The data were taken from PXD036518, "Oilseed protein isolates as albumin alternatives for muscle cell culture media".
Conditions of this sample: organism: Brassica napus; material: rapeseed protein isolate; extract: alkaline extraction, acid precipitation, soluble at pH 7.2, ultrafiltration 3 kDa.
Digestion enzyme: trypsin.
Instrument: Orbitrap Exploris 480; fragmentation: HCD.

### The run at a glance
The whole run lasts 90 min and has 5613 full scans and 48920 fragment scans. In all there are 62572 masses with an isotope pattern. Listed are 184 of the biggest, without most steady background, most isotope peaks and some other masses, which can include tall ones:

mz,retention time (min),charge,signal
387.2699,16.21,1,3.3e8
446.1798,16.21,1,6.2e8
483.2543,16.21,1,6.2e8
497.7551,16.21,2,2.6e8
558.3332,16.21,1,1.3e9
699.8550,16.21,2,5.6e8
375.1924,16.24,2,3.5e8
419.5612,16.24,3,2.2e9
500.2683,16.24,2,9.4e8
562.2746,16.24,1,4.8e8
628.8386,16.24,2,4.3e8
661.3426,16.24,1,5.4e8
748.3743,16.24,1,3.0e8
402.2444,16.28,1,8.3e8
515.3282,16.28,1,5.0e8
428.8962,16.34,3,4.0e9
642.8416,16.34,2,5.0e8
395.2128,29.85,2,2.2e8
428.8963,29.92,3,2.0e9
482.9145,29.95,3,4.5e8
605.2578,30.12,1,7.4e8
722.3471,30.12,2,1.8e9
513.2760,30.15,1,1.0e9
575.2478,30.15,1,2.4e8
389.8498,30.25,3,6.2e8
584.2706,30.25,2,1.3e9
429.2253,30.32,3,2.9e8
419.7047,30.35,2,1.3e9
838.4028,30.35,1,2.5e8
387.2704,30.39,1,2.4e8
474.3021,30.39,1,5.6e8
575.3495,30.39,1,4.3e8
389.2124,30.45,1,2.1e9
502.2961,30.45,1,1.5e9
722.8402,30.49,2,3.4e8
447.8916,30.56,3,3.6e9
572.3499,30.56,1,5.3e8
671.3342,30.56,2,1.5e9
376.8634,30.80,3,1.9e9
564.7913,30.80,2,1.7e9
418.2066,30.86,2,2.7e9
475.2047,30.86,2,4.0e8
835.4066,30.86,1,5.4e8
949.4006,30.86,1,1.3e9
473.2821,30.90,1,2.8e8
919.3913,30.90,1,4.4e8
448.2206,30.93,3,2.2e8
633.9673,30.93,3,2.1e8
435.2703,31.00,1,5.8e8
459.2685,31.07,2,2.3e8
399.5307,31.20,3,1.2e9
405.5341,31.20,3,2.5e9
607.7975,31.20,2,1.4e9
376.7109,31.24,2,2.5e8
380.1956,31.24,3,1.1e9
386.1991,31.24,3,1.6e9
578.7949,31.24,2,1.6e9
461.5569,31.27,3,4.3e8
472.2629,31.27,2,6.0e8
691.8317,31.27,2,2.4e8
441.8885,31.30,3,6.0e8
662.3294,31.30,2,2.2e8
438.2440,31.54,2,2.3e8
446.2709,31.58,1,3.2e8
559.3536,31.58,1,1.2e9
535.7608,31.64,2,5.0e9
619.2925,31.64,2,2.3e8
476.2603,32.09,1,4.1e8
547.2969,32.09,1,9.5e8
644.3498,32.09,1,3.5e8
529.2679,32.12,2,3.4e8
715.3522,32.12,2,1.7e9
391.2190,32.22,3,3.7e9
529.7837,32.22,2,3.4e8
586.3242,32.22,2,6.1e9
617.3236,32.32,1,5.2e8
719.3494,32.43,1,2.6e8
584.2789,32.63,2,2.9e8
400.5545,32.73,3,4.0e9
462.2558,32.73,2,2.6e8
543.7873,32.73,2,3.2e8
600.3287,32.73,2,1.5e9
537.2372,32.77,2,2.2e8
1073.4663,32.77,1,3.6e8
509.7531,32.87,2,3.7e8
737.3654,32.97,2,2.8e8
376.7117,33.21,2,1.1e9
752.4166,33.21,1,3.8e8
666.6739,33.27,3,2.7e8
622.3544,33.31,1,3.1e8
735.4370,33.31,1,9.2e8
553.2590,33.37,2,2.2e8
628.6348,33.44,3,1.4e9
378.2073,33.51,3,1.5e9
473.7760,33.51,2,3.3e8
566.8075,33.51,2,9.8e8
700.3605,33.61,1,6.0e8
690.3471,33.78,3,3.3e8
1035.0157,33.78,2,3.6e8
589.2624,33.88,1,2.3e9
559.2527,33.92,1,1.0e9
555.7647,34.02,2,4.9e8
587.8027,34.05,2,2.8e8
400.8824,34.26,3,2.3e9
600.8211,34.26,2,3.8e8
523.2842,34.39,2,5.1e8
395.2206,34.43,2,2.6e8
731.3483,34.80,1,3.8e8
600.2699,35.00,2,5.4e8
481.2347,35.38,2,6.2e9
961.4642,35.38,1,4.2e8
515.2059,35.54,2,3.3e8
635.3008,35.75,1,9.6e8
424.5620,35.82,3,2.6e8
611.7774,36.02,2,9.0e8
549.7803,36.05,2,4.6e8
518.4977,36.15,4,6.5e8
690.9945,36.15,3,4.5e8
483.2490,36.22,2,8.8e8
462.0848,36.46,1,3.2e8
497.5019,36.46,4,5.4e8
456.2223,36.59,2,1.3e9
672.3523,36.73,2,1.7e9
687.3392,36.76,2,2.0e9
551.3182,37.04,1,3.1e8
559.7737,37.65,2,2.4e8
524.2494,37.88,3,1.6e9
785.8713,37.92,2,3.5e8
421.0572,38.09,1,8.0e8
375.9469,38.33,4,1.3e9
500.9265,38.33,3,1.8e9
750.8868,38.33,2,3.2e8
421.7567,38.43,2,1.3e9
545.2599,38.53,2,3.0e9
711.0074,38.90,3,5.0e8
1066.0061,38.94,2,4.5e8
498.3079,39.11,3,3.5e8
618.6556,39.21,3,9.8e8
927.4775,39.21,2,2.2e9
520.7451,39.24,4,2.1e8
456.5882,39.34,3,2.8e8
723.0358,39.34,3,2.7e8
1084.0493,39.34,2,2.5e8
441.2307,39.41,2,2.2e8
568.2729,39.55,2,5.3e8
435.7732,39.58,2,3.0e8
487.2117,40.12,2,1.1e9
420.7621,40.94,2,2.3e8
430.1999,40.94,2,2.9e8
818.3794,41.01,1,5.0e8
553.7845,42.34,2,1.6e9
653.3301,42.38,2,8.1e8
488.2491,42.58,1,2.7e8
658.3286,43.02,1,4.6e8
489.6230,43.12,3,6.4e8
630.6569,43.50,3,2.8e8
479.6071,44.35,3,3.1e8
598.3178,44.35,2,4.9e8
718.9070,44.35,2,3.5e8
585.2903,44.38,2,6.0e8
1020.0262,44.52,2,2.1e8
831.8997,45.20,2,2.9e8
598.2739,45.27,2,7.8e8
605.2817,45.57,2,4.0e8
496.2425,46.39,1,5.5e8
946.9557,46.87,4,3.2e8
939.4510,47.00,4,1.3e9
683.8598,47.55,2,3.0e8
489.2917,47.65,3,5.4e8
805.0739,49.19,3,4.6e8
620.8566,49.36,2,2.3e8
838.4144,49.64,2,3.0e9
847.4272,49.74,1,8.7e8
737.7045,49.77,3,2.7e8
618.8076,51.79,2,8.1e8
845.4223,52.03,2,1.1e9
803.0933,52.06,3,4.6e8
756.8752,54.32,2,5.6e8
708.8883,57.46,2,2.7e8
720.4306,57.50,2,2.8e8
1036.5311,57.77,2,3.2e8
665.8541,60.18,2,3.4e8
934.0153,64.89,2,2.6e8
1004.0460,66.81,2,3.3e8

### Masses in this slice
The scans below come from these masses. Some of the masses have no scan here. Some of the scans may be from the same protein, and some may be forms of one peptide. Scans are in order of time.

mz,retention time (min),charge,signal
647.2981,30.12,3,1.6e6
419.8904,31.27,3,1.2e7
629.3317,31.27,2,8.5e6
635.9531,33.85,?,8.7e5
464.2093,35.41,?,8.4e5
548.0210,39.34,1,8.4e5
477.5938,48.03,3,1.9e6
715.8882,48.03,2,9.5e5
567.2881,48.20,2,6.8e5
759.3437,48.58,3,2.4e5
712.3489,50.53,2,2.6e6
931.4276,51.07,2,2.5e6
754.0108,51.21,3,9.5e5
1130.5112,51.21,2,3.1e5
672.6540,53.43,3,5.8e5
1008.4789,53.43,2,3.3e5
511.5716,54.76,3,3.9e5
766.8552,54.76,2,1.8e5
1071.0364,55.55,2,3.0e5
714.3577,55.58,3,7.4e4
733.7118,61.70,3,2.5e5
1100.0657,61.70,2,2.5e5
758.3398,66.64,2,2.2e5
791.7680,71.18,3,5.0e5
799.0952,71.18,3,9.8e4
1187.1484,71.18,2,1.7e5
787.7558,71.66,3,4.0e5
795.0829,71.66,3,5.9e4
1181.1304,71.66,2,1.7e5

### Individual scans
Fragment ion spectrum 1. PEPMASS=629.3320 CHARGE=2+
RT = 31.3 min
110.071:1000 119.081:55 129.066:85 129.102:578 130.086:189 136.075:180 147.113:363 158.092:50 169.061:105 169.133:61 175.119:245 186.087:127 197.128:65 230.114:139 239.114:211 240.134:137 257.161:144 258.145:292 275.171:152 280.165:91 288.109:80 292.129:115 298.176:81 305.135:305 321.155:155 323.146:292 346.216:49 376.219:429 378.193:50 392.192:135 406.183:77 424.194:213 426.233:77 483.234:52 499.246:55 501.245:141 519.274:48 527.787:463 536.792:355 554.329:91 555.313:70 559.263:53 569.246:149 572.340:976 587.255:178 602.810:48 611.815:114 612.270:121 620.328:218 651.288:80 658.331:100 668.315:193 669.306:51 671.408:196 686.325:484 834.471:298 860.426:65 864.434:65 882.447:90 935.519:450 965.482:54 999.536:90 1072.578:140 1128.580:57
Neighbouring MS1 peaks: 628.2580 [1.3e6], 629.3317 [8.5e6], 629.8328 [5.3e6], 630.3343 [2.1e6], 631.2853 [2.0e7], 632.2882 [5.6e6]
What each peak is:
110.071: H immonium
129.102: y1-H2O
130.086: y1-NH3
136.075: Y immonium
147.113: y1
158.092: a2
169.061: b2-NH3
169.133: VP-CO internal
186.087: b2
197.128: VP internal
230.114: TQ internal
239.114: HT internal
257.161: y2-H2O
258.145: y2-NH3
275.171: y2
280.165: PVT-H2O internal
298.176: PVT internal
305.135: b3-H2O
323.146: b3
376.219: y3
392.192: b7++
406.183: b4-H2O
424.194: b4
426.233: PVTQ internal
501.245: HTYV internal
527.787: y9-H2O++
536.792: y9++
554.329: y5-H2O
555.313: y5-NH3
559.263: a5
569.246: b5-H2O
572.340: y5
587.255: b5
620.328: prec-H2O++
658.331: a6
668.315: b6-H2O
671.408: y6
686.325: b6
834.471: y7
864.434: b8-H2O
882.447: b8
935.519: y8
965.482: b9-H2O
1072.578: y9
ID: GQHTYVPVTQK
Estimated probability: 99%
Runners-up: -

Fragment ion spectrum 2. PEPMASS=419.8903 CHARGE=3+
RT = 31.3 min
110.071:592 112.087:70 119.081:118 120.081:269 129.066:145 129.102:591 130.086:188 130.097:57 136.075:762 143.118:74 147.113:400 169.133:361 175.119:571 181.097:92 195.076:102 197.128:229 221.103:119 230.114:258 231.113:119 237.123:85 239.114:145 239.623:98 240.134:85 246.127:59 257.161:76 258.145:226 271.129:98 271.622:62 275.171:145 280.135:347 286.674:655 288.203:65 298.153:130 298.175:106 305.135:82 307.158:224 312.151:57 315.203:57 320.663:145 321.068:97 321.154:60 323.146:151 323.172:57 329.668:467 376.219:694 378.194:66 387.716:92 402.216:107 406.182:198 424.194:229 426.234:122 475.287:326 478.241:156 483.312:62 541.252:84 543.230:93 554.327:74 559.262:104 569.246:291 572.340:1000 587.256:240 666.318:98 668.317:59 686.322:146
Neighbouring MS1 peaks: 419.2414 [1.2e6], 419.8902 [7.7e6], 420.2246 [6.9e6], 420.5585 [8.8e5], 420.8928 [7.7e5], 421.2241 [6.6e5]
The same neutral mass as scan 1, at another charge and at about the same time. The peaks in common include scan 1's b3, b4, b5, b6, y1, y2, y3 and y5.
What each peak is:
110.071: H immonium
129.102: y1-H2O
130.086: y1-NH3
136.075: Y immonium
147.113: y1
169.133: VP-CO internal
197.128: VP internal
221.103: HT-H2O internal
230.114: TQ internal
239.114: HT internal
257.161: y2-H2O
258.145: y2-NH3
275.171: y2
286.674: y5++
298.175: PVT internal
305.135: b3-H2O
323.146: b3
376.219: y3
406.182: b4-H2O
424.194: b4
426.234: PVTQ internal
475.287: y4
554.327: y5-H2O
559.262: a5
569.246: b5-H2O
572.340: y5
587.256: b5
668.317: b6-H2O
686.322: b6
ID: GQHTYVPVTQK
Estimated probability: 99%
Runners-up: -

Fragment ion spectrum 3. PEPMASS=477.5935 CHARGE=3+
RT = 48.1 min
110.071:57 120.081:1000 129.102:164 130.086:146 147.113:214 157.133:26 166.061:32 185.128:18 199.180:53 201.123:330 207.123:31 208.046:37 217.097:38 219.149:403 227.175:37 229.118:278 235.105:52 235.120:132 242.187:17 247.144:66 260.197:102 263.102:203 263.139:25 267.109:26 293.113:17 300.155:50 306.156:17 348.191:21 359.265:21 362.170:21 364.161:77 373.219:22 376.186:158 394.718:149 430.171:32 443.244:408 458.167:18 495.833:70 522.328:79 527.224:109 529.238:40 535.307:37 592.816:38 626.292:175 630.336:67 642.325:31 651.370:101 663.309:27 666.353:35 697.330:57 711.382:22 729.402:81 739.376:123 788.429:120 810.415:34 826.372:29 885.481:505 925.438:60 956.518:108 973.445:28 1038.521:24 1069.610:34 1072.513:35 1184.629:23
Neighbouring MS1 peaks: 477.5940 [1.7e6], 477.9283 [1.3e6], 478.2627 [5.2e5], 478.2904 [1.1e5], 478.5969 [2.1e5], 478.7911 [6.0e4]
What each peak is:
110.071: H immonium
120.081: F immonium
129.102: y1-H2O
130.086: y1-NH3
147.113: y1
157.133: LA-CO internal
185.128: LA internal
201.123: DL-CO internal
207.123: PH-CO internal
219.149: a2
229.118: DL internal
235.105: FD-CO internal
235.120: PH internal
242.187: y2-H2O
247.144: b2
260.197: y2
263.102: FD internal
263.139: YV internal
267.109: HE internal
293.113: EY internal
300.155: DLA internal
306.156: APH internal
359.265: y3
362.170: b3
364.161: PHE internal
376.186: FDL internal
394.718: y6++
430.171: HEY internal
443.244: y7++
522.328: y4
527.224: PHEY internal
529.238: HEYV internal
535.307: y9++
592.816: y10++
626.292: PHEYV internal
651.370: y5
666.353: y11++
739.376: PHEYVL internal
788.429: y6
885.481: y7
956.518: y8
1069.610: y9
1072.513: b9
1184.629: y10
ID: VFDLAPHEYVLK
Estimated probability: 99%
Runners-up: -

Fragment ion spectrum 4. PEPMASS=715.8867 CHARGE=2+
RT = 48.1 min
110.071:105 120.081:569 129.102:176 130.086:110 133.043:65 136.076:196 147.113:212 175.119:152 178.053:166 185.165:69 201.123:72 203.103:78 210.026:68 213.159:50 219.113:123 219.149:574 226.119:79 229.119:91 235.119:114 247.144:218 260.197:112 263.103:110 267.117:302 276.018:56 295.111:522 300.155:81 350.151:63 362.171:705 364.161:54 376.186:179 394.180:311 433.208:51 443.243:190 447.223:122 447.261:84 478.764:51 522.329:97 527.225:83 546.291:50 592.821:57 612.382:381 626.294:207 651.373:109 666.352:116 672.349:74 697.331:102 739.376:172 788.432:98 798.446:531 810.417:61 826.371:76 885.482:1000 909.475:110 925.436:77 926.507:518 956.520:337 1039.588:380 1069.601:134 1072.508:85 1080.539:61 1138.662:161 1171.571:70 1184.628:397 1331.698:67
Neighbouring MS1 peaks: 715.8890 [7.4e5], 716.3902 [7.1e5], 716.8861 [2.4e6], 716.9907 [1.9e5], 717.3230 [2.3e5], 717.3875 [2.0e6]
Same neutral mass as scan 3, in a different charge state and at about the same time. The peaks in common include that scan's y6, y7, y7++, y8, y9, y10, y10++ and y11++.
What each peak is:
110.071: H immonium
120.081: F immonium
129.102: y1-H2O
130.086: y1-NH3
136.076: Y immonium
147.113: y1
185.165: VL-CO internal
201.123: DL-CO internal
213.159: VL internal
219.149: a2
229.119: DL internal
235.119: PH internal
247.144: b2
260.197: y2
263.103: FD internal
300.155: DLA internal
362.171: b3
364.161: PHE internal
376.186: FDL internal
443.243: y7++
447.223: FDLA internal
478.764: y8++
522.329: y4
527.225: PHEY internal
546.291: b5
592.821: y10++
626.294: PHEYV internal
651.373: y5
666.352: y11++
739.376: PHEYVL internal
788.432: y6
885.482: y7
956.520: y8
1069.601: y9
1072.508: b9
1171.571: b10
1184.628: y10
1331.698: y11
ID: VFDLAPHEYVLK
Estimated probability: 99%
Runners-up: -

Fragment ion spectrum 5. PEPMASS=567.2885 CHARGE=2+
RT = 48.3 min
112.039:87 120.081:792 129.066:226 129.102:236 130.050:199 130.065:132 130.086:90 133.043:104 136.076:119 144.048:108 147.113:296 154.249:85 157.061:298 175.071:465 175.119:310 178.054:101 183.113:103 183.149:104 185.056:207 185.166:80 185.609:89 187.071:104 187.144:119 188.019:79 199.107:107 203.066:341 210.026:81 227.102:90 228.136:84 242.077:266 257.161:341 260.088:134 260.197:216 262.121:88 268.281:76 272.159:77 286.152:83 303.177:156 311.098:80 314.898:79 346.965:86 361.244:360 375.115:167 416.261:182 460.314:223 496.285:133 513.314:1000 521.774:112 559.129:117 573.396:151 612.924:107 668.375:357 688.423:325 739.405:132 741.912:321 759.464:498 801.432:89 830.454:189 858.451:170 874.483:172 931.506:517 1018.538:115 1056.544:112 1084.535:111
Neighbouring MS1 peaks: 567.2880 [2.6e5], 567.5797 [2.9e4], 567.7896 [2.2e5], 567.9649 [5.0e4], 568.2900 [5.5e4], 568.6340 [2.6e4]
What each peak is:
129.102: y1-H2O
130.086: y1-NH3
147.113: y1
175.071: a2
185.056: b2-H2O
203.066: b2
242.077: b3-H2O
260.088: b3
260.197: y2
361.244: y3
375.115: b4
460.314: y4
573.396: y5
688.423: y6
759.464: y7
874.483: y8
931.506: y9
1018.538: y10
ID: DSGDADIVTLK
Estimated probability: 99%
Runners-up: -

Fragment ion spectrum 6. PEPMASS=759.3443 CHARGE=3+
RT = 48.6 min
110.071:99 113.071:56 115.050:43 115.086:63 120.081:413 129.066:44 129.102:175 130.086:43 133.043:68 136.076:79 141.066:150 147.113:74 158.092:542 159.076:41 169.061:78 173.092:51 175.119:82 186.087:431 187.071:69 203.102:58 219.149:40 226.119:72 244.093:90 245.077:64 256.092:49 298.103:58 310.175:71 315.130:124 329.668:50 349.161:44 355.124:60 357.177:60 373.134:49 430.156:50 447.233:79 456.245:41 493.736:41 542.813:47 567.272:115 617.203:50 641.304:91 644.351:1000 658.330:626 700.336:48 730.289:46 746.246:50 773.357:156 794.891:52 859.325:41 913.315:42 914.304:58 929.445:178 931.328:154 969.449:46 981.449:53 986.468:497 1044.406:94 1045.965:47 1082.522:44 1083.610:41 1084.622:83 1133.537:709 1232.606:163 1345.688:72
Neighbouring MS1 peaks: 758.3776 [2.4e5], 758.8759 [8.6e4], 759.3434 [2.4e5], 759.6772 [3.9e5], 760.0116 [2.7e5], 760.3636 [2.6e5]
What each peak is:
110.071: H immonium
115.050: GG internal
120.081: F immonium
129.102: y1-H2O
130.086: y1-NH3
147.113: y1
158.092: a2
159.076: EG-CO internal
169.061: b2-NH3
186.087: b2
187.071: EG internal
244.093: EGG internal
245.077: ED internal
298.103: b3-NH3
315.130: b3
329.668: y5++
357.177: GGEL internal
373.134: EEGG internal
430.156: b4
447.233: y3
493.736: y9++
567.272: y10++
641.304: y5-NH3
658.330: y5
773.357: y6
794.891: y15++
913.315: b9-H2O
914.304: b9-NH3
929.445: y8
931.328: b9
969.449: y9-NH3
981.449: y18++
986.468: y9
1044.406: b10
1045.965: y19++
1133.537: y10
1232.606: y11
1345.688: y12
ID: NAEDEEGGELVFGGVDPNH[+15.9949]FK
Estimated probability: 60%
Runners-up: something else - 40%

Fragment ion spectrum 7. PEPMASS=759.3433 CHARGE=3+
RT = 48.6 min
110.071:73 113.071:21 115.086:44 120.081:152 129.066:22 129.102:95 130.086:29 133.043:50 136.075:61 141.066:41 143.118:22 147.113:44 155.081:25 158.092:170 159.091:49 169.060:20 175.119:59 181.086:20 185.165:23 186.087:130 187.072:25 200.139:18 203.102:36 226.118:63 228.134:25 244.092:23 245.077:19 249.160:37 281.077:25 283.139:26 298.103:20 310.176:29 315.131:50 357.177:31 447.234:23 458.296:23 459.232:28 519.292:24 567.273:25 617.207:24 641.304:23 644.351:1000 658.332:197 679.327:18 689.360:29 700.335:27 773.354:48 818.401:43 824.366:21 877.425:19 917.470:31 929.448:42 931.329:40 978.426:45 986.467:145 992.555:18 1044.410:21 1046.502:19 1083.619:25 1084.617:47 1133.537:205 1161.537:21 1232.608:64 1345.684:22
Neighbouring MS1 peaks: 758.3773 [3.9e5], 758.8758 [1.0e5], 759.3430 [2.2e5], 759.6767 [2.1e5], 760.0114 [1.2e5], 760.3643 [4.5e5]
What each peak is:
110.071: H immonium
120.081: F immonium
129.102: y1-H2O
130.086: y1-NH3
147.113: y1
158.092: a2
169.060: b2-NH3
186.087: b2
244.092: EGG internal
298.103: b3-NH3
315.131: b3
357.177: GGEL internal
447.234: y3
567.273: y10++
641.304: y5-NH3
658.332: y5
773.354: y6
929.448: y8
931.329: b9
986.467: y9
1044.410: b10
1133.537: y10
1232.608: y11
1345.684: y12
ID: NAEDEEGGELVFGGVDPNH[+15.9949]FK
Estimated probability: 55%
Runners-up: something else - 45%

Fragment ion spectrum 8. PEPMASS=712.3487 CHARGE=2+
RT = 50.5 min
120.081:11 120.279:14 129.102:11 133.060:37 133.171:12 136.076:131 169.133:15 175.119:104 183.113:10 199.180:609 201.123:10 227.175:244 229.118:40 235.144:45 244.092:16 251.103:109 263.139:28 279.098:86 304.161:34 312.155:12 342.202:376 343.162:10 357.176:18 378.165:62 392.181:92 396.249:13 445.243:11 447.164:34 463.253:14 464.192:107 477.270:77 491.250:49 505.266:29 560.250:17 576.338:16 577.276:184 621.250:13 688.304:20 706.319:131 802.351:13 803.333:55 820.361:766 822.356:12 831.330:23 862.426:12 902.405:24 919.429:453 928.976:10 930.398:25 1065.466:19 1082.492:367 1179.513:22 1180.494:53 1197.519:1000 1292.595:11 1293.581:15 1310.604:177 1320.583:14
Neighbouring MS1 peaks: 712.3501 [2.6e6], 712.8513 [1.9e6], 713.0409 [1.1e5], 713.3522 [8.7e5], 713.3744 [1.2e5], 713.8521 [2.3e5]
What each peak is:
136.076: Y immonium
175.119: y1
199.180: a2
201.123: LD-CO internal
227.175: b2
229.118: LD internal
235.144: YV-CO internal
244.092: NE internal
251.103: DY-CO internal
263.139: YV internal
279.098: DY internal
304.161: y2
342.202: b3
343.162: VNE internal
357.176: NEL internal
378.165: DYV internal
392.181: LDY internal
447.164: y3-NH3
464.192: y3
477.270: a4
491.250: LDYV internal
505.266: b4
560.250: y4-NH3
577.276: y4
688.304: y5-H2O
706.319: y5
802.351: y6-H2O
803.333: y6-NH3
820.361: y6
902.405: y7-NH3
919.429: y7
1065.466: y8-NH3
1082.492: y8
1179.513: y9-H2O
1180.494: y9-NH3
1197.519: y9
1292.595: y10-H2O
1293.581: y10-NH3
1310.604: y10
ID: ILDYVNELC[+57.0215]ER
Estimated probability: 99%
Runners-up: -

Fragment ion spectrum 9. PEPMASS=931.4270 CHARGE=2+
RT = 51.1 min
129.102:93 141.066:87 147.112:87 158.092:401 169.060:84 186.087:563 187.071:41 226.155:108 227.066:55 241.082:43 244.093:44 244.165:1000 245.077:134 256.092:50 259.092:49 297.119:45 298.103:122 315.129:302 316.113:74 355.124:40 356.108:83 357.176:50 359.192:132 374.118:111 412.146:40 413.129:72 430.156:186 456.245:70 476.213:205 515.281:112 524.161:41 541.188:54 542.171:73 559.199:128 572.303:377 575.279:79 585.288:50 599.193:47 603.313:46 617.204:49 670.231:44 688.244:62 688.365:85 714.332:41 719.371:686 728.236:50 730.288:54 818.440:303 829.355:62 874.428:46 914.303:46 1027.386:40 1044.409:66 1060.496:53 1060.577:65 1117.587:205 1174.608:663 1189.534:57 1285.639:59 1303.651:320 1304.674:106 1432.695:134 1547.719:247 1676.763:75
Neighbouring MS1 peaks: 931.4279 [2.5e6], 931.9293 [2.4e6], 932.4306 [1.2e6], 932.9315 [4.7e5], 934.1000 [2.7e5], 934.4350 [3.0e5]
What each peak is:
129.102: y1-H2O
147.112: y1
158.092: a2
169.060: b2-NH3
186.087: b2
187.071: EG internal
226.155: y2-H2O
227.066: ED-H2O internal
241.082: EE-H2O internal
244.093: EGG internal
244.165: y2
245.077: ED internal
259.092: EE internal
297.119: b3-H2O
298.103: b3-NH3
315.129: b3
316.113: AED internal
356.108: EDE-H2O internal
357.176: GGEL internal
359.192: y3
374.118: EDE internal
412.146: b4-H2O
413.129: b4-NH3
430.156: b4
515.281: y5
541.188: b5-H2O
542.171: b5-NH3
559.199: b5
572.303: y6
670.231: b6-H2O
688.244: b6
719.371: y7
728.236: b7-NH3
818.440: y8
914.303: b9-NH3
1027.386: b10-NH3
1044.409: b10
1117.587: y11
1174.608: y12
1285.639: y13-H2O
1303.651: y13
1432.695: y14
1547.719: y15
1676.763: y16
ID: NAEDEEGGELVFGGVDPK
Estimated probability: 99%
Runners-up: -

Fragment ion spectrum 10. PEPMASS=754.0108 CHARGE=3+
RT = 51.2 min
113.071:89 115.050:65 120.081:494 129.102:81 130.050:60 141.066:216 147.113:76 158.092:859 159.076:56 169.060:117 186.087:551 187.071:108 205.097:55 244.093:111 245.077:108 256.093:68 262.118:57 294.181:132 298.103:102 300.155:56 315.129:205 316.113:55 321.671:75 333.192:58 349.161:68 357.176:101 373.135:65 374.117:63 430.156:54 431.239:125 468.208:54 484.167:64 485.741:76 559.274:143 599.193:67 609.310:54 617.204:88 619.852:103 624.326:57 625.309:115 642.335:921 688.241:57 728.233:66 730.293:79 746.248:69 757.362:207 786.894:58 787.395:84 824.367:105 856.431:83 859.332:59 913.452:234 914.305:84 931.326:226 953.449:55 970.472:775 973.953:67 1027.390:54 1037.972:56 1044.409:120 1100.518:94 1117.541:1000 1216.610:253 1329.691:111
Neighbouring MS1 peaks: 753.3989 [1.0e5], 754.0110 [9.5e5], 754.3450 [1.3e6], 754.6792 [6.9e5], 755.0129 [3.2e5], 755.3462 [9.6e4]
What each peak is:
115.050: GG internal
120.081: F immonium
129.102: y1-H2O
147.113: y1
158.092: a2
159.076: EG-CO internal
169.060: b2-NH3
186.087: b2
187.071: EG internal
205.097: FG internal
244.093: EGG internal
245.077: ED internal
262.118: FGG internal
294.181: y2
298.103: b3-NH3
300.155: GEL internal
315.129: b3
316.113: AED internal
321.671: y5++
349.161: PNH internal
357.176: GGEL internal
373.135: EEGG internal
374.117: EDE internal
430.156: b4
431.239: y3
485.741: y9++
559.274: y10++
625.309: y5-NH3
642.335: y5
688.241: b6
728.233: b7-NH3
757.362: y6
786.894: y15++
787.395: y15++ 13C
856.431: y7
913.452: y8
914.305: b9-NH3
931.326: b9
953.449: y9-NH3
970.472: y9
1027.390: b10-NH3
1037.972: y19++
1044.409: b10
1100.518: y10-NH3
1117.541: y10
1216.610: y11
1329.691: y12
ID: NAEDEEGGELVFGGVDPNHFK
Estimated probability: 99%
Runners-up: -

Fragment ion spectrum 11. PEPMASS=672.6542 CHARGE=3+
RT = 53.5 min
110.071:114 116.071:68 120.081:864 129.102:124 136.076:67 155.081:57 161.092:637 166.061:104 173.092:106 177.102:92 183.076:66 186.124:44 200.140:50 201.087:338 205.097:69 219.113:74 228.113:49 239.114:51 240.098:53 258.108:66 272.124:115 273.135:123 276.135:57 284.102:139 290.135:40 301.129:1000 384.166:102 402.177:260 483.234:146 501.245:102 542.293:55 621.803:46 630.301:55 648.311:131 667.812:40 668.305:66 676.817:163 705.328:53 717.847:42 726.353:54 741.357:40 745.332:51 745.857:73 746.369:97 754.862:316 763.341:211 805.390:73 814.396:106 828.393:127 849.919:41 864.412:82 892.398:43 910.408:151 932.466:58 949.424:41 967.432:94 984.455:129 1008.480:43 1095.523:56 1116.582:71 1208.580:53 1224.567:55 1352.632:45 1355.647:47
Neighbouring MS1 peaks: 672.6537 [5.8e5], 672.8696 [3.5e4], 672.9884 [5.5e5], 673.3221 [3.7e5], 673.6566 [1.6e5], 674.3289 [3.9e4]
What each peak is:
110.071: H immonium
120.081: F immonium
136.076: Y immonium
161.092: y2
173.092: AE-CO internal
177.102: FG-CO internal
183.076: AE-H2O internal
186.124: GK internal
201.087: AE internal
205.097: FG internal
219.113: FA internal
239.114: HT internal
240.098: EQ-H2O internal
258.108: EQ internal
272.124: y3-H2O
273.135: a2
276.135: GFA internal
290.135: y3
301.129: b2
384.166: b3-H2O
402.177: b3
483.234: b4-H2O
501.245: b4
630.301: b5-H2O
648.311: b5
667.812: b11-H2O++
668.305: b11-NH3++
676.817: b11++
726.353: b12++
745.332: b6-H2O
745.857: b13-H2O++
754.862: b13++
763.341: b6
828.393: b14++
892.398: b7-H2O
910.408: b7
949.424: b8-H2O
967.432: b8
1008.480: prec++
1095.523: b9
1224.567: b10
1352.632: b11
ID: YHTVFDFGKEQVGFAEAA
Estimated probability: 99%
Runners-up: -

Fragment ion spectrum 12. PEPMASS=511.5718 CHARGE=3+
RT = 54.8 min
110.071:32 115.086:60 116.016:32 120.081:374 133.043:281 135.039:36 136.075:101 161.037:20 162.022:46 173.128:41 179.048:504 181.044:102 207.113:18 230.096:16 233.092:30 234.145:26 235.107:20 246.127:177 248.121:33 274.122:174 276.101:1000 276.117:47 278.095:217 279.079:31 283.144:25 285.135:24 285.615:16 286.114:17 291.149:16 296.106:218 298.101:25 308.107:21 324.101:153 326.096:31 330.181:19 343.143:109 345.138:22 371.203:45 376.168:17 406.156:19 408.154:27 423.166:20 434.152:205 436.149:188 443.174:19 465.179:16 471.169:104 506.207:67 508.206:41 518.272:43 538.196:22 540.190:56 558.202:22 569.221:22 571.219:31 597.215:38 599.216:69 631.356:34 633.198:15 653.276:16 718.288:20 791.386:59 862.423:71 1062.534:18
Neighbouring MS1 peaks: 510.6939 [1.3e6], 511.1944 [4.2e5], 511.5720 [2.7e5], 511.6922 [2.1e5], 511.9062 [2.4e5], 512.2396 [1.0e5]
What each peak is:
110.071: H immonium
120.081: F immonium
133.043: a1
136.075: Y immonium
234.145: y2
296.106: a2
324.101: b2
371.203: y3
443.174: a3
471.169: b3
518.272: y4
540.190: b4-H2O
558.202: b4
631.356: y5
653.276: b5-H2O
791.386: y6
862.423: y7
1062.534: y9
ID: C[+57.0215]YFSIAC[+57.0215]LFHSK
Estimated probability: 99%
Runners-up: -

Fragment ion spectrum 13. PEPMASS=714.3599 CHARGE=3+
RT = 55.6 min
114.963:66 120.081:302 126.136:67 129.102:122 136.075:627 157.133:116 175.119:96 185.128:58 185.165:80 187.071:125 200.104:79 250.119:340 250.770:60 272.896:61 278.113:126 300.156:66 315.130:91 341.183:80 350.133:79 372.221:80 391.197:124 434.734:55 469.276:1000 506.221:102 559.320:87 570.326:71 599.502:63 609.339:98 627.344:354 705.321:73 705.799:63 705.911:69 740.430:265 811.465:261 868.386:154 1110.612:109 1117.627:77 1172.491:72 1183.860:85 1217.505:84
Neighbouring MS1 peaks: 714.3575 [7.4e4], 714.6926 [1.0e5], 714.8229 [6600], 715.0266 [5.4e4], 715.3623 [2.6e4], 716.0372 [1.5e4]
What each peak is:
129.102: y1-H2O
136.075: Y immonium
157.133: IA-CO internal
185.128: IA internal
187.071: DA internal
200.104: AQ internal
250.119: a2
278.113: b2
300.156: LDA internal
315.130: DAQ internal
350.133: YGE internal
372.221: y3
391.197: b3
469.276: y4
506.221: b4
570.326: y5
609.339: y6-H2O
627.344: y6
705.321: b6
740.430: y7
811.465: y8
868.386: b7
1110.612: y11
1217.505: b10
ID: NYLDAQYYGEIAIGTPPQK
Estimated probability: 99%
Runners-up: -

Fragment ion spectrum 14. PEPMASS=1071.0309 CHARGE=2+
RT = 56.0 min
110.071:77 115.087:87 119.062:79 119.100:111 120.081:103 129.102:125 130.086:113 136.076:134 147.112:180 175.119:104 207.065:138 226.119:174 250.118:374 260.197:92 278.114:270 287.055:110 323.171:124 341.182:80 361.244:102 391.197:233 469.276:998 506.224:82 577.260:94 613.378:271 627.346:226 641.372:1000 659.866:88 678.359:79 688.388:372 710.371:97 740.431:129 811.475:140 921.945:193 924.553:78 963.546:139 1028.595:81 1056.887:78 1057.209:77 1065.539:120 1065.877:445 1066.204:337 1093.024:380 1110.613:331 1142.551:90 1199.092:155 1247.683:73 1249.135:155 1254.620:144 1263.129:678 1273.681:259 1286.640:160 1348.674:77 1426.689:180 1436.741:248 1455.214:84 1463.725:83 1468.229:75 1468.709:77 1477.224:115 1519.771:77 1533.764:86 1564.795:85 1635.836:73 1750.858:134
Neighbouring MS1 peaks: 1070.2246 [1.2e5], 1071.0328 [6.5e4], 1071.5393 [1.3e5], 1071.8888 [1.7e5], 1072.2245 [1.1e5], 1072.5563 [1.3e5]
The same neutral mass as scan 13, in a different charge state and at about the same time. Recurring here: scan 13's b2, b3, b4, y4, y6, y7 and y11.
What each peak is:
129.102: y1-H2O
130.086: y1-NH3
136.076: Y immonium
147.112: y1
250.118: a2
278.114: b2
323.171: PPQ internal
391.197: b3
469.276: y4
506.224: b4
577.260: b5
627.346: y6
740.431: y7
924.553: y9
1110.613: y11
1273.681: y12
1436.741: y13
1564.795: y14
1635.836: y15
1750.858: y16
ID: NYLDAQYYGEIAIGTPPQK
Estimated probability: 99%
Runners-up: -

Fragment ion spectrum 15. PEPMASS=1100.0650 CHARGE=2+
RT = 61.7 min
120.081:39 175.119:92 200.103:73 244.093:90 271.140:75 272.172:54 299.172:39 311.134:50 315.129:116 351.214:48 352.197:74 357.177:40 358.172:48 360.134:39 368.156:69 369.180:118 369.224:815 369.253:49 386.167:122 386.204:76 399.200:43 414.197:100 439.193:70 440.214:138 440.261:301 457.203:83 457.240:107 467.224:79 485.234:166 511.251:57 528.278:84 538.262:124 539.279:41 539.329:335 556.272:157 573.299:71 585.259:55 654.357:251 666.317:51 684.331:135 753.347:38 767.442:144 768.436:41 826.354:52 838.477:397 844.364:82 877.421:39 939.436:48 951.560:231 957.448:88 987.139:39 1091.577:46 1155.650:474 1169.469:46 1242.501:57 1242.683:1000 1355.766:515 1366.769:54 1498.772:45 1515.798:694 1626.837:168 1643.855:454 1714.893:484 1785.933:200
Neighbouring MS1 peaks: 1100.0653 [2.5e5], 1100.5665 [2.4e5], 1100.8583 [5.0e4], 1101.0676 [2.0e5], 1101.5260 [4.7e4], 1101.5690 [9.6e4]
What each peak is:
120.081: F immonium
175.119: y1
200.103: AQ internal
244.093: GEG internal
271.140: AAQ internal
272.172: y2
315.129: GEGA internal
351.214: y3-H2O
352.197: y3-NH3
360.134: AQC[+57.0215] internal
369.224: y3
386.204: a5
414.197: b5
440.261: y4
457.240: a6
467.224: b6-H2O
485.234: b6
528.278: a7
538.262: b7-H2O
539.329: y5
556.272: b7
654.357: y6
666.317: b8-H2O
684.331: b8
767.442: y7
826.354: b9-H2O
838.477: y8
844.364: b9
939.436: b10-H2O
951.560: y9
957.448: b10
1155.650: y11
1242.683: y12
1355.766: y13
1498.772: y14-NH3
1515.798: y14
1626.837: y15-NH3
1643.855: y15
1714.893: y16
1785.933: y17
ID: VGEGAAAQC[+57.0215]ISGFIALDVAPPR
Estimated probability: 99%
Runners-up: -

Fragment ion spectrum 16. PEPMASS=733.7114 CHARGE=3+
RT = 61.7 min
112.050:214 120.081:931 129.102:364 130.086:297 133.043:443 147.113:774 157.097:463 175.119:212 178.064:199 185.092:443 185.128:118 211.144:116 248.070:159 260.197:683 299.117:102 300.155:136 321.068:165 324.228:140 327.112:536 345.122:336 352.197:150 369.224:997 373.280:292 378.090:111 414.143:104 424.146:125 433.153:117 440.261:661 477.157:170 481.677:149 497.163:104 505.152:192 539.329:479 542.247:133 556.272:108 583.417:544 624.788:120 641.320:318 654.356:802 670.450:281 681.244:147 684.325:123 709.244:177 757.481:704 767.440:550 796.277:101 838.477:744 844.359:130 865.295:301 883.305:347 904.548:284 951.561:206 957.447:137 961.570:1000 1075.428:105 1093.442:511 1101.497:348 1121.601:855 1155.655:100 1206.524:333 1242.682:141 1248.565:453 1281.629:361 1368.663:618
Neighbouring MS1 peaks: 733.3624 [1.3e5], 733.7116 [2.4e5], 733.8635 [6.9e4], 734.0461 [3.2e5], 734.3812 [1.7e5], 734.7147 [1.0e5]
Same neutral mass as scan 15, in a different charge state and at about the same time. Recurring here: scan 15's y4, y5, y6, y7, y8, y9, y11 and y12.
What each peak is:
120.081: F immonium
129.102: a2
133.043: C(cam) immonium
157.097: b2
175.119: y1
300.155: ALD internal
352.197: y3-NH3
369.224: y3
440.261: y4
539.329: y5
556.272: b7
654.356: y6
684.325: b8
767.440: y7
838.477: y8
844.359: b9
951.561: y9
957.447: b10
1101.497: b12
1155.655: y11
1242.682: y12
1248.565: b13
ID: VGEGAAAQC[+57.0215]ISGFIALDVAPPR
Estimated probability: 99%
Runners-up: -

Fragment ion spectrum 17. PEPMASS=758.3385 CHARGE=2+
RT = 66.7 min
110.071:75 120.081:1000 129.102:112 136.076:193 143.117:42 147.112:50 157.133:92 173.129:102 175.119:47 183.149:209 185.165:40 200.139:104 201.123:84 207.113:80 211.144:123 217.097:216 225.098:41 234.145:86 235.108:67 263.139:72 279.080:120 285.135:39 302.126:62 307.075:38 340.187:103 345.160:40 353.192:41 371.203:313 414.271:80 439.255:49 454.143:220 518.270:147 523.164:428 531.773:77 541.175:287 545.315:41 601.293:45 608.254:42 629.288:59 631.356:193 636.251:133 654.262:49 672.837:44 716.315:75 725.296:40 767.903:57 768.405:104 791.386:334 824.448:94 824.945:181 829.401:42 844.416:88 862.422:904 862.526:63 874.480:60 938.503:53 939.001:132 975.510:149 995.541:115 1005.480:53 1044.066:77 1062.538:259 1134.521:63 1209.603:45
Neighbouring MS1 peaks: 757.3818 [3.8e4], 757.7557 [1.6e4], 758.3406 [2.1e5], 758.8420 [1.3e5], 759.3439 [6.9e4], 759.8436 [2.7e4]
Against scan 12, the neutral mass is about 17.03 Da lighter. Shared peaks include that scan's y2, y3, y4, y5, y6, y7 and y9. Moved by the same mass: scan 12's b2 to 307.075, b3 to 454.143, b4 to 541.175.
What each peak is:
110.071: H immonium
120.081: F immonium
129.102: y1-H2O
136.076: Y immonium
147.112: y1
173.129: SI-CO internal
201.123: SI internal
207.113: FS-CO internal
217.097: FS-H2O internal
225.098: HS internal
234.145: y2
235.108: FS internal
279.080: a2
285.135: FH internal
307.075: b2
345.160: IAC[+57.0215] internal
353.192: y3-H2O
371.203: y3
454.143: b3
518.270: y4
523.164: b4-H2O
531.773: y9++
541.175: b4
631.356: y5
636.251: b5-H2O
654.262: b5
725.296: b6
791.386: y6
844.416: y7-H2O
862.422: y7
975.510: y8
1062.538: y9
1209.603: y10
ID: C[+39.9949]YFSIAC[+57.0215]LFHSK
Estimated probability: 75%
Runners-up: something else - 25%

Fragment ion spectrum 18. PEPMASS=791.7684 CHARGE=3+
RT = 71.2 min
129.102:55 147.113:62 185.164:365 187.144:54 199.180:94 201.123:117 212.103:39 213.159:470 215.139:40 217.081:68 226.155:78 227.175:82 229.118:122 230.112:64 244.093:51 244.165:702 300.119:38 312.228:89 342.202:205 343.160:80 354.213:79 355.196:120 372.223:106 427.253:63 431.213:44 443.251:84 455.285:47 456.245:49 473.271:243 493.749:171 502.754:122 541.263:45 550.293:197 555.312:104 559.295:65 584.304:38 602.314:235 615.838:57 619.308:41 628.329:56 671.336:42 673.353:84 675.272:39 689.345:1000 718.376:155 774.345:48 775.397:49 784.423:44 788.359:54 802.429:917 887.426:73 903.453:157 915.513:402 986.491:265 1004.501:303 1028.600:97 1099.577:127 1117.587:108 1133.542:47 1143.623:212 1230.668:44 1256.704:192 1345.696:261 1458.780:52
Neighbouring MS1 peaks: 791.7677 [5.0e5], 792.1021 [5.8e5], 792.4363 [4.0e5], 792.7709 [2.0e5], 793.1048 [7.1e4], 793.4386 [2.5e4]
What each peak is:
129.102: y1-H2O
147.113: y1
185.164: a2
187.144: TI-CO internal
199.180: IL-CO internal
201.123: LS internal
212.103: QT-H2O internal
213.159: b2
215.139: TI internal
217.081: SE internal
226.155: y2-H2O
227.175: IL internal
229.118: LD internal
230.112: QT internal
244.093: DQ internal
244.165: y2
312.228: b3
342.202: ILD internal
343.160: VDQ internal
354.213: y3-H2O
355.196: y3-NH3
372.223: y3
427.253: b4
431.213: LSET internal
443.251: TILD internal
455.285: ILDL internal
456.245: y4-NH3
473.271: y4
555.312: b5
584.304: y5-H2O
602.314: y5
671.336: y6-H2O
689.345: y6
718.376: b6
775.397: b7
784.423: y7-H2O
802.429: y7
903.453: b8
915.513: y8
986.491: b9-H2O
1004.501: b9
1028.600: y9
1099.577: b10-H2O
1117.587: b10
1143.623: y10
1230.668: b11
1256.704: y11
1345.696: b12
1458.780: b13
ID: IVVDQYGQTILDLLLSETQPK
Estimated probability: 99%
Runners-up: -

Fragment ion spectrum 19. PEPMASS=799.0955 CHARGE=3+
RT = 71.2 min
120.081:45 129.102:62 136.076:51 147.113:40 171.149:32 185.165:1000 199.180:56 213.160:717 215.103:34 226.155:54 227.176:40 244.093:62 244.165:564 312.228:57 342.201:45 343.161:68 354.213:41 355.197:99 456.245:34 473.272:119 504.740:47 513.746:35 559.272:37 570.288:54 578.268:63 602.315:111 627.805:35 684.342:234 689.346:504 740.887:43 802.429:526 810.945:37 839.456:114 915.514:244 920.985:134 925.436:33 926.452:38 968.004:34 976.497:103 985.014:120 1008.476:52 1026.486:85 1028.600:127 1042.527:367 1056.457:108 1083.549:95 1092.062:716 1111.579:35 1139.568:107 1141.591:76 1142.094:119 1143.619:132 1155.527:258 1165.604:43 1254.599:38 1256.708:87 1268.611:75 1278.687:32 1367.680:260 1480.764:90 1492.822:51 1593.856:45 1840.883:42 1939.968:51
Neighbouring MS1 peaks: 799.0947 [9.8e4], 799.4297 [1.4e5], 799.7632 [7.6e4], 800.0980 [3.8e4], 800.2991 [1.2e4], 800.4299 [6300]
What each peak is: no ion series assigned
ID: no peptide assigned

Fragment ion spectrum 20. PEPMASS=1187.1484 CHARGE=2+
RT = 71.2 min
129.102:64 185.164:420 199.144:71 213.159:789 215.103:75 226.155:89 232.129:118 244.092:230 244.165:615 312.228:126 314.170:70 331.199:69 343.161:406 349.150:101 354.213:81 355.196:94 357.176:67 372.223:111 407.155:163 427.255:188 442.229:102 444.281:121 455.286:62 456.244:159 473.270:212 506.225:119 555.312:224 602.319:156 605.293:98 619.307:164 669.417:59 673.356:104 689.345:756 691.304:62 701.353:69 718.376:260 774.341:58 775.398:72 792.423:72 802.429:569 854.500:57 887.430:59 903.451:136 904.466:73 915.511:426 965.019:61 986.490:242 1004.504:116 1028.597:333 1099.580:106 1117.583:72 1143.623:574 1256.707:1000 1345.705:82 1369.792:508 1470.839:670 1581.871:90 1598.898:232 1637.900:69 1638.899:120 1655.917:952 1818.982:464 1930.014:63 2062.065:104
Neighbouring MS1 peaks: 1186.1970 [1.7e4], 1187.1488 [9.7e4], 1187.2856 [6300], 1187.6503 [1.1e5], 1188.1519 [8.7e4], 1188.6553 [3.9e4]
The same neutral mass as scan 18, in a different charge state and at about the same time. The peaks in common include that scan's y4, y5, y6, y7, y8, y9, y10 and y11.
What each peak is:
129.102: y1-H2O
185.164: a2
199.144: VV internal
213.159: b2
215.103: VD internal
226.155: y2-H2O
244.092: DQ internal
244.165: y2
312.228: b3
314.170: VVD internal
343.161: VDQ internal
349.150: QYG internal
354.213: y3-H2O
355.196: y3-NH3
372.223: y3
407.155: DQY internal
427.255: b4
442.229: VVDQ internal
455.286: ILDL internal
456.244: y4-NH3
473.270: y4
506.225: VDQY internal
555.312: b5
602.319: y5
689.345: y6
701.353: b6-NH3
718.376: b6
775.398: b7
802.429: y7
903.451: b8
915.511: y8
965.019: y17-H2O++
986.490: b9-H2O
1004.504: b9
1028.597: y9
1099.580: b10-H2O
1117.583: b10
1143.623: y10
1256.707: y11
1345.705: b12
1369.792: y12
1470.839: y13
1581.871: y14-NH3
1598.898: y14
1637.900: y15-H2O
1638.899: y15-NH3
1655.917: y15
1818.982: y16
1930.014: y17-NH3
2062.065: y18
ID: IVVDQYGQTILDLLLSETQPK
Estimated probability: 99%
Runners-up: -

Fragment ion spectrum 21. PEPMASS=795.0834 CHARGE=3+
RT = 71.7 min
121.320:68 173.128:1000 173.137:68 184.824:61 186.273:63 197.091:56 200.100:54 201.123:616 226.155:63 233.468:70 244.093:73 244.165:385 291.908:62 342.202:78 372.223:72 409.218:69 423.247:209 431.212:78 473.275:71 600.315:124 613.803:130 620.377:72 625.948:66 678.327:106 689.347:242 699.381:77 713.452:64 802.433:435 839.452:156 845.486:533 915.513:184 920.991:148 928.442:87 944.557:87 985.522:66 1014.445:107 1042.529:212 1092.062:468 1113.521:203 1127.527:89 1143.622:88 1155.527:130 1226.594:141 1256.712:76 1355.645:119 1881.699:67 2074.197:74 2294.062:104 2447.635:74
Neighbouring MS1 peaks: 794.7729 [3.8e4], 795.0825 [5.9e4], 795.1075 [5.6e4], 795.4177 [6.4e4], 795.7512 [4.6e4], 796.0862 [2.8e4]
What each peak is: no ion series assigned
ID: no reliable match

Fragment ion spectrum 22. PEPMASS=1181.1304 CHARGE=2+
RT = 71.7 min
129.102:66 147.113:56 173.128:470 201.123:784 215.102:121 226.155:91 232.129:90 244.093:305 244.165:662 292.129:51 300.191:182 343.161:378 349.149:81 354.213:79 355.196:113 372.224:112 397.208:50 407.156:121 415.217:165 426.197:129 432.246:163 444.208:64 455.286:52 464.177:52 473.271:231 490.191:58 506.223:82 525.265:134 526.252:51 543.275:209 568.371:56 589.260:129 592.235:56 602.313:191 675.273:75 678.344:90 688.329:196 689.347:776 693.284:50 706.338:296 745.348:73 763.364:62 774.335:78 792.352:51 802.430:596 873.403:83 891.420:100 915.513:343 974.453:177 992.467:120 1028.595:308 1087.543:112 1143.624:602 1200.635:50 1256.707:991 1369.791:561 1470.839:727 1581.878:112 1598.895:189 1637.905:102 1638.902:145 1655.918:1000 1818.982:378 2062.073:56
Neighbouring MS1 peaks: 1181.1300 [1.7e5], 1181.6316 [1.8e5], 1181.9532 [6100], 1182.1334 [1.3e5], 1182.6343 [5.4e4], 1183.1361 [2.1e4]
What each peak is:
129.102: y1-H2O
147.113: y1
173.128: a2
201.123: b2
215.102: VD internal
226.155: y2-H2O
244.093: DQ internal
244.165: y2
292.129: QY internal
300.191: b3
343.161: VDQ internal
349.149: QYG internal
354.213: y3-H2O
355.196: y3-NH3
372.224: y3
397.208: b4-H2O
407.156: DQY internal
415.217: b4
455.286: ILDL internal
464.177: DQYG internal
473.271: y4
506.223: VDQY internal
525.265: b5-H2O
526.252: b5-NH3
543.275: b5
602.313: y5
678.344: a6
688.329: b6-H2O
689.347: y6
706.338: b6
745.348: b7-H2O
763.364: b7
802.430: y7
873.403: b8-H2O
891.420: b8
915.513: y8
974.453: b9-H2O
992.467: b9
1028.595: y9
1087.543: b10-H2O
1143.624: y10
1200.635: b11-H2O
1256.707: y11
1369.791: y12
1470.839: y13
1581.878: y14-NH3
1598.895: y14
1637.905: y15-H2O
1638.902: y15-NH3
1655.918: y15
1818.982: y16
2062.073: y18
ID: TVVDQYGQTILDLLLSETQPK
Estimated probability: 99%
Runners-up: -

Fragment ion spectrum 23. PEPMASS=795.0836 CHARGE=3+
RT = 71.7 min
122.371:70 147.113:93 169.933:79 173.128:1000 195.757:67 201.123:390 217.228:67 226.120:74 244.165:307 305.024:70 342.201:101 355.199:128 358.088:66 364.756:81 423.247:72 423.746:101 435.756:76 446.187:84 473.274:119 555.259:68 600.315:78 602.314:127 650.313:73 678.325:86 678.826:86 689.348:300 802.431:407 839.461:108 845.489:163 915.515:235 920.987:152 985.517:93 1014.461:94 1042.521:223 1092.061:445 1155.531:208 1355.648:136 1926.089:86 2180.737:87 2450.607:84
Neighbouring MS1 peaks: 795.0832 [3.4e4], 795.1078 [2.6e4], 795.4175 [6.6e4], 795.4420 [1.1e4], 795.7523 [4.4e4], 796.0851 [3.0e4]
Relative to scan 22, this peptide measures about 21.98 Da heavier. Recurring here: that scan's b2, y1, y2, y4, y5, y6, y7 and y8.
What each peak is:
147.113: y1
173.128: a2
201.123: b2
226.120: QP internal
244.165: y2
355.199: y3-NH3
446.187: SETQ internal
473.274: y4
602.314: y5
689.348: y6
802.431: y7
839.461: y15++
915.515: y8
920.987: y16++
1042.521: y18++
1092.061: y19++
1355.648: b12
ID: TVVDQYGQTILDLLLSETQPK with a sodium ion in place of a proton (+21.982 Da) (unlocalised)
Estimated probability: 90%
Runners-up: -

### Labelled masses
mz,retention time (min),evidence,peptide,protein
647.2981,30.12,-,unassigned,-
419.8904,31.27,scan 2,GQHTYVPVTQK,a variant or close relative of hypothetical protein (A0A078HBF3)
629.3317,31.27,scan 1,GQHTYVPVTQK,a variant or close relative of hypothetical protein (A0A078HBF3)
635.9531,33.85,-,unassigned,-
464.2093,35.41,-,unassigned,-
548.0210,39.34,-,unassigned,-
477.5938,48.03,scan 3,VFDLAPHEYVLK,a variant or close relative of hypothetical protein (A0A078HBF3)
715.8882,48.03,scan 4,VFDLAPHEYVLK,a variant or close relative of hypothetical protein (A0A078HBF3)
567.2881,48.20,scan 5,DSGDADIVTLK,hypothetical protein (A0A078HBF3)
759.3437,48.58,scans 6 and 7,NAEDEEGGELVFGGVDPNH[+15.9949]FK (uncertain),"a variant or close relative of hypothetical protein (A0A078HBF3), if the peptide is right"
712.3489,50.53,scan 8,ILDYVNELC[+57.0215]ER,a variant or close relative of hypothetical protein (A0A078HBF3)
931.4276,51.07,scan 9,NAEDEEGGELVFGGVDPK,a variant or close relative of hypothetical protein (A0A078HBF3)
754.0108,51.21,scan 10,NAEDEEGGELVFGGVDPNHFK,a variant or close relative of hypothetical protein (A0A078HBF3)
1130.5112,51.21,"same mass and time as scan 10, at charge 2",NAEDEEGGELVFGGVDPNHFK,a variant or close relative of hypothetical protein (A0A078HBF3)
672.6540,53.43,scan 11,YHTVFDFGKEQVGFAEAA,a variant or close relative of hypothetical protein (A0A078HBF3)
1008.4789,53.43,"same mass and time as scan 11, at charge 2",YHTVFDFGKEQVGFAEAA,a variant or close relative of hypothetical protein (A0A078HBF3)
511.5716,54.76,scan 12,C[+57.0215]YFSIAC[+57.0215]LFHSK,hypothetical protein (A0A078HBF3)
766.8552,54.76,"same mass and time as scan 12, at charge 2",C[+57.0215]YFSIAC[+57.0215]LFHSK,hypothetical protein (A0A078HBF3)
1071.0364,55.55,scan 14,NYLDAQYYGEIAIGTPPQK,hypothetical protein (A0A078HBF3)
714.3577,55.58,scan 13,NYLDAQYYGEIAIGTPPQK,hypothetical protein (A0A078HBF3)
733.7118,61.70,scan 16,VGEGAAAQC[+57.0215]ISGFIALDVAPPR,a variant or close relative of hypothetical protein (A0A078HBF3)
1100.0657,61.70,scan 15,VGEGAAAQC[+57.0215]ISGFIALDVAPPR,a variant or close relative of hypothetical protein (A0A078HBF3)
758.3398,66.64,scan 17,C[+39.9949]YFSIAC[+57.0215]LFHSK (uncertain),"hypothetical protein (A0A078HBF3), if the peptide is right"
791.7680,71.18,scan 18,IVVDQYGQTILDLLLSETQPK,a variant or close relative of hypothetical protein (A0A078HBF3)
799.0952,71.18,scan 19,unassigned,-
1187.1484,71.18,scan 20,IVVDQYGQTILDLLLSETQPK,a variant or close relative of hypothetical protein (A0A078HBF3)
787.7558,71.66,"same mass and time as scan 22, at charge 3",TVVDQYGQTILDLLLSETQPK,a variant or close relative of hypothetical protein (A0A078HBF3)
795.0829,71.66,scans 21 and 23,TVVDQYGQTILDLLLSETQPK + a sodium ion in place of a proton (+21.982 Da) (site open),a variant or close relative of hypothetical protein (A0A078HBF3)
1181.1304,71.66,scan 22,TVVDQYGQTILDLLLSETQPK,a variant or close relative of hypothetical protein (A0A078HBF3)

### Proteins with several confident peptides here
- Scans 1, 2, 3, 4, 5, 8, 9, 10, 11, 12, 13, 14, 15, 16, 18, 20, 22 and 23: 12 peptides of hypothetical protein (BnaA09g47450D, A0A078HBF3) or of its close relatives. Scans 6, 7 and 17 may belong here too.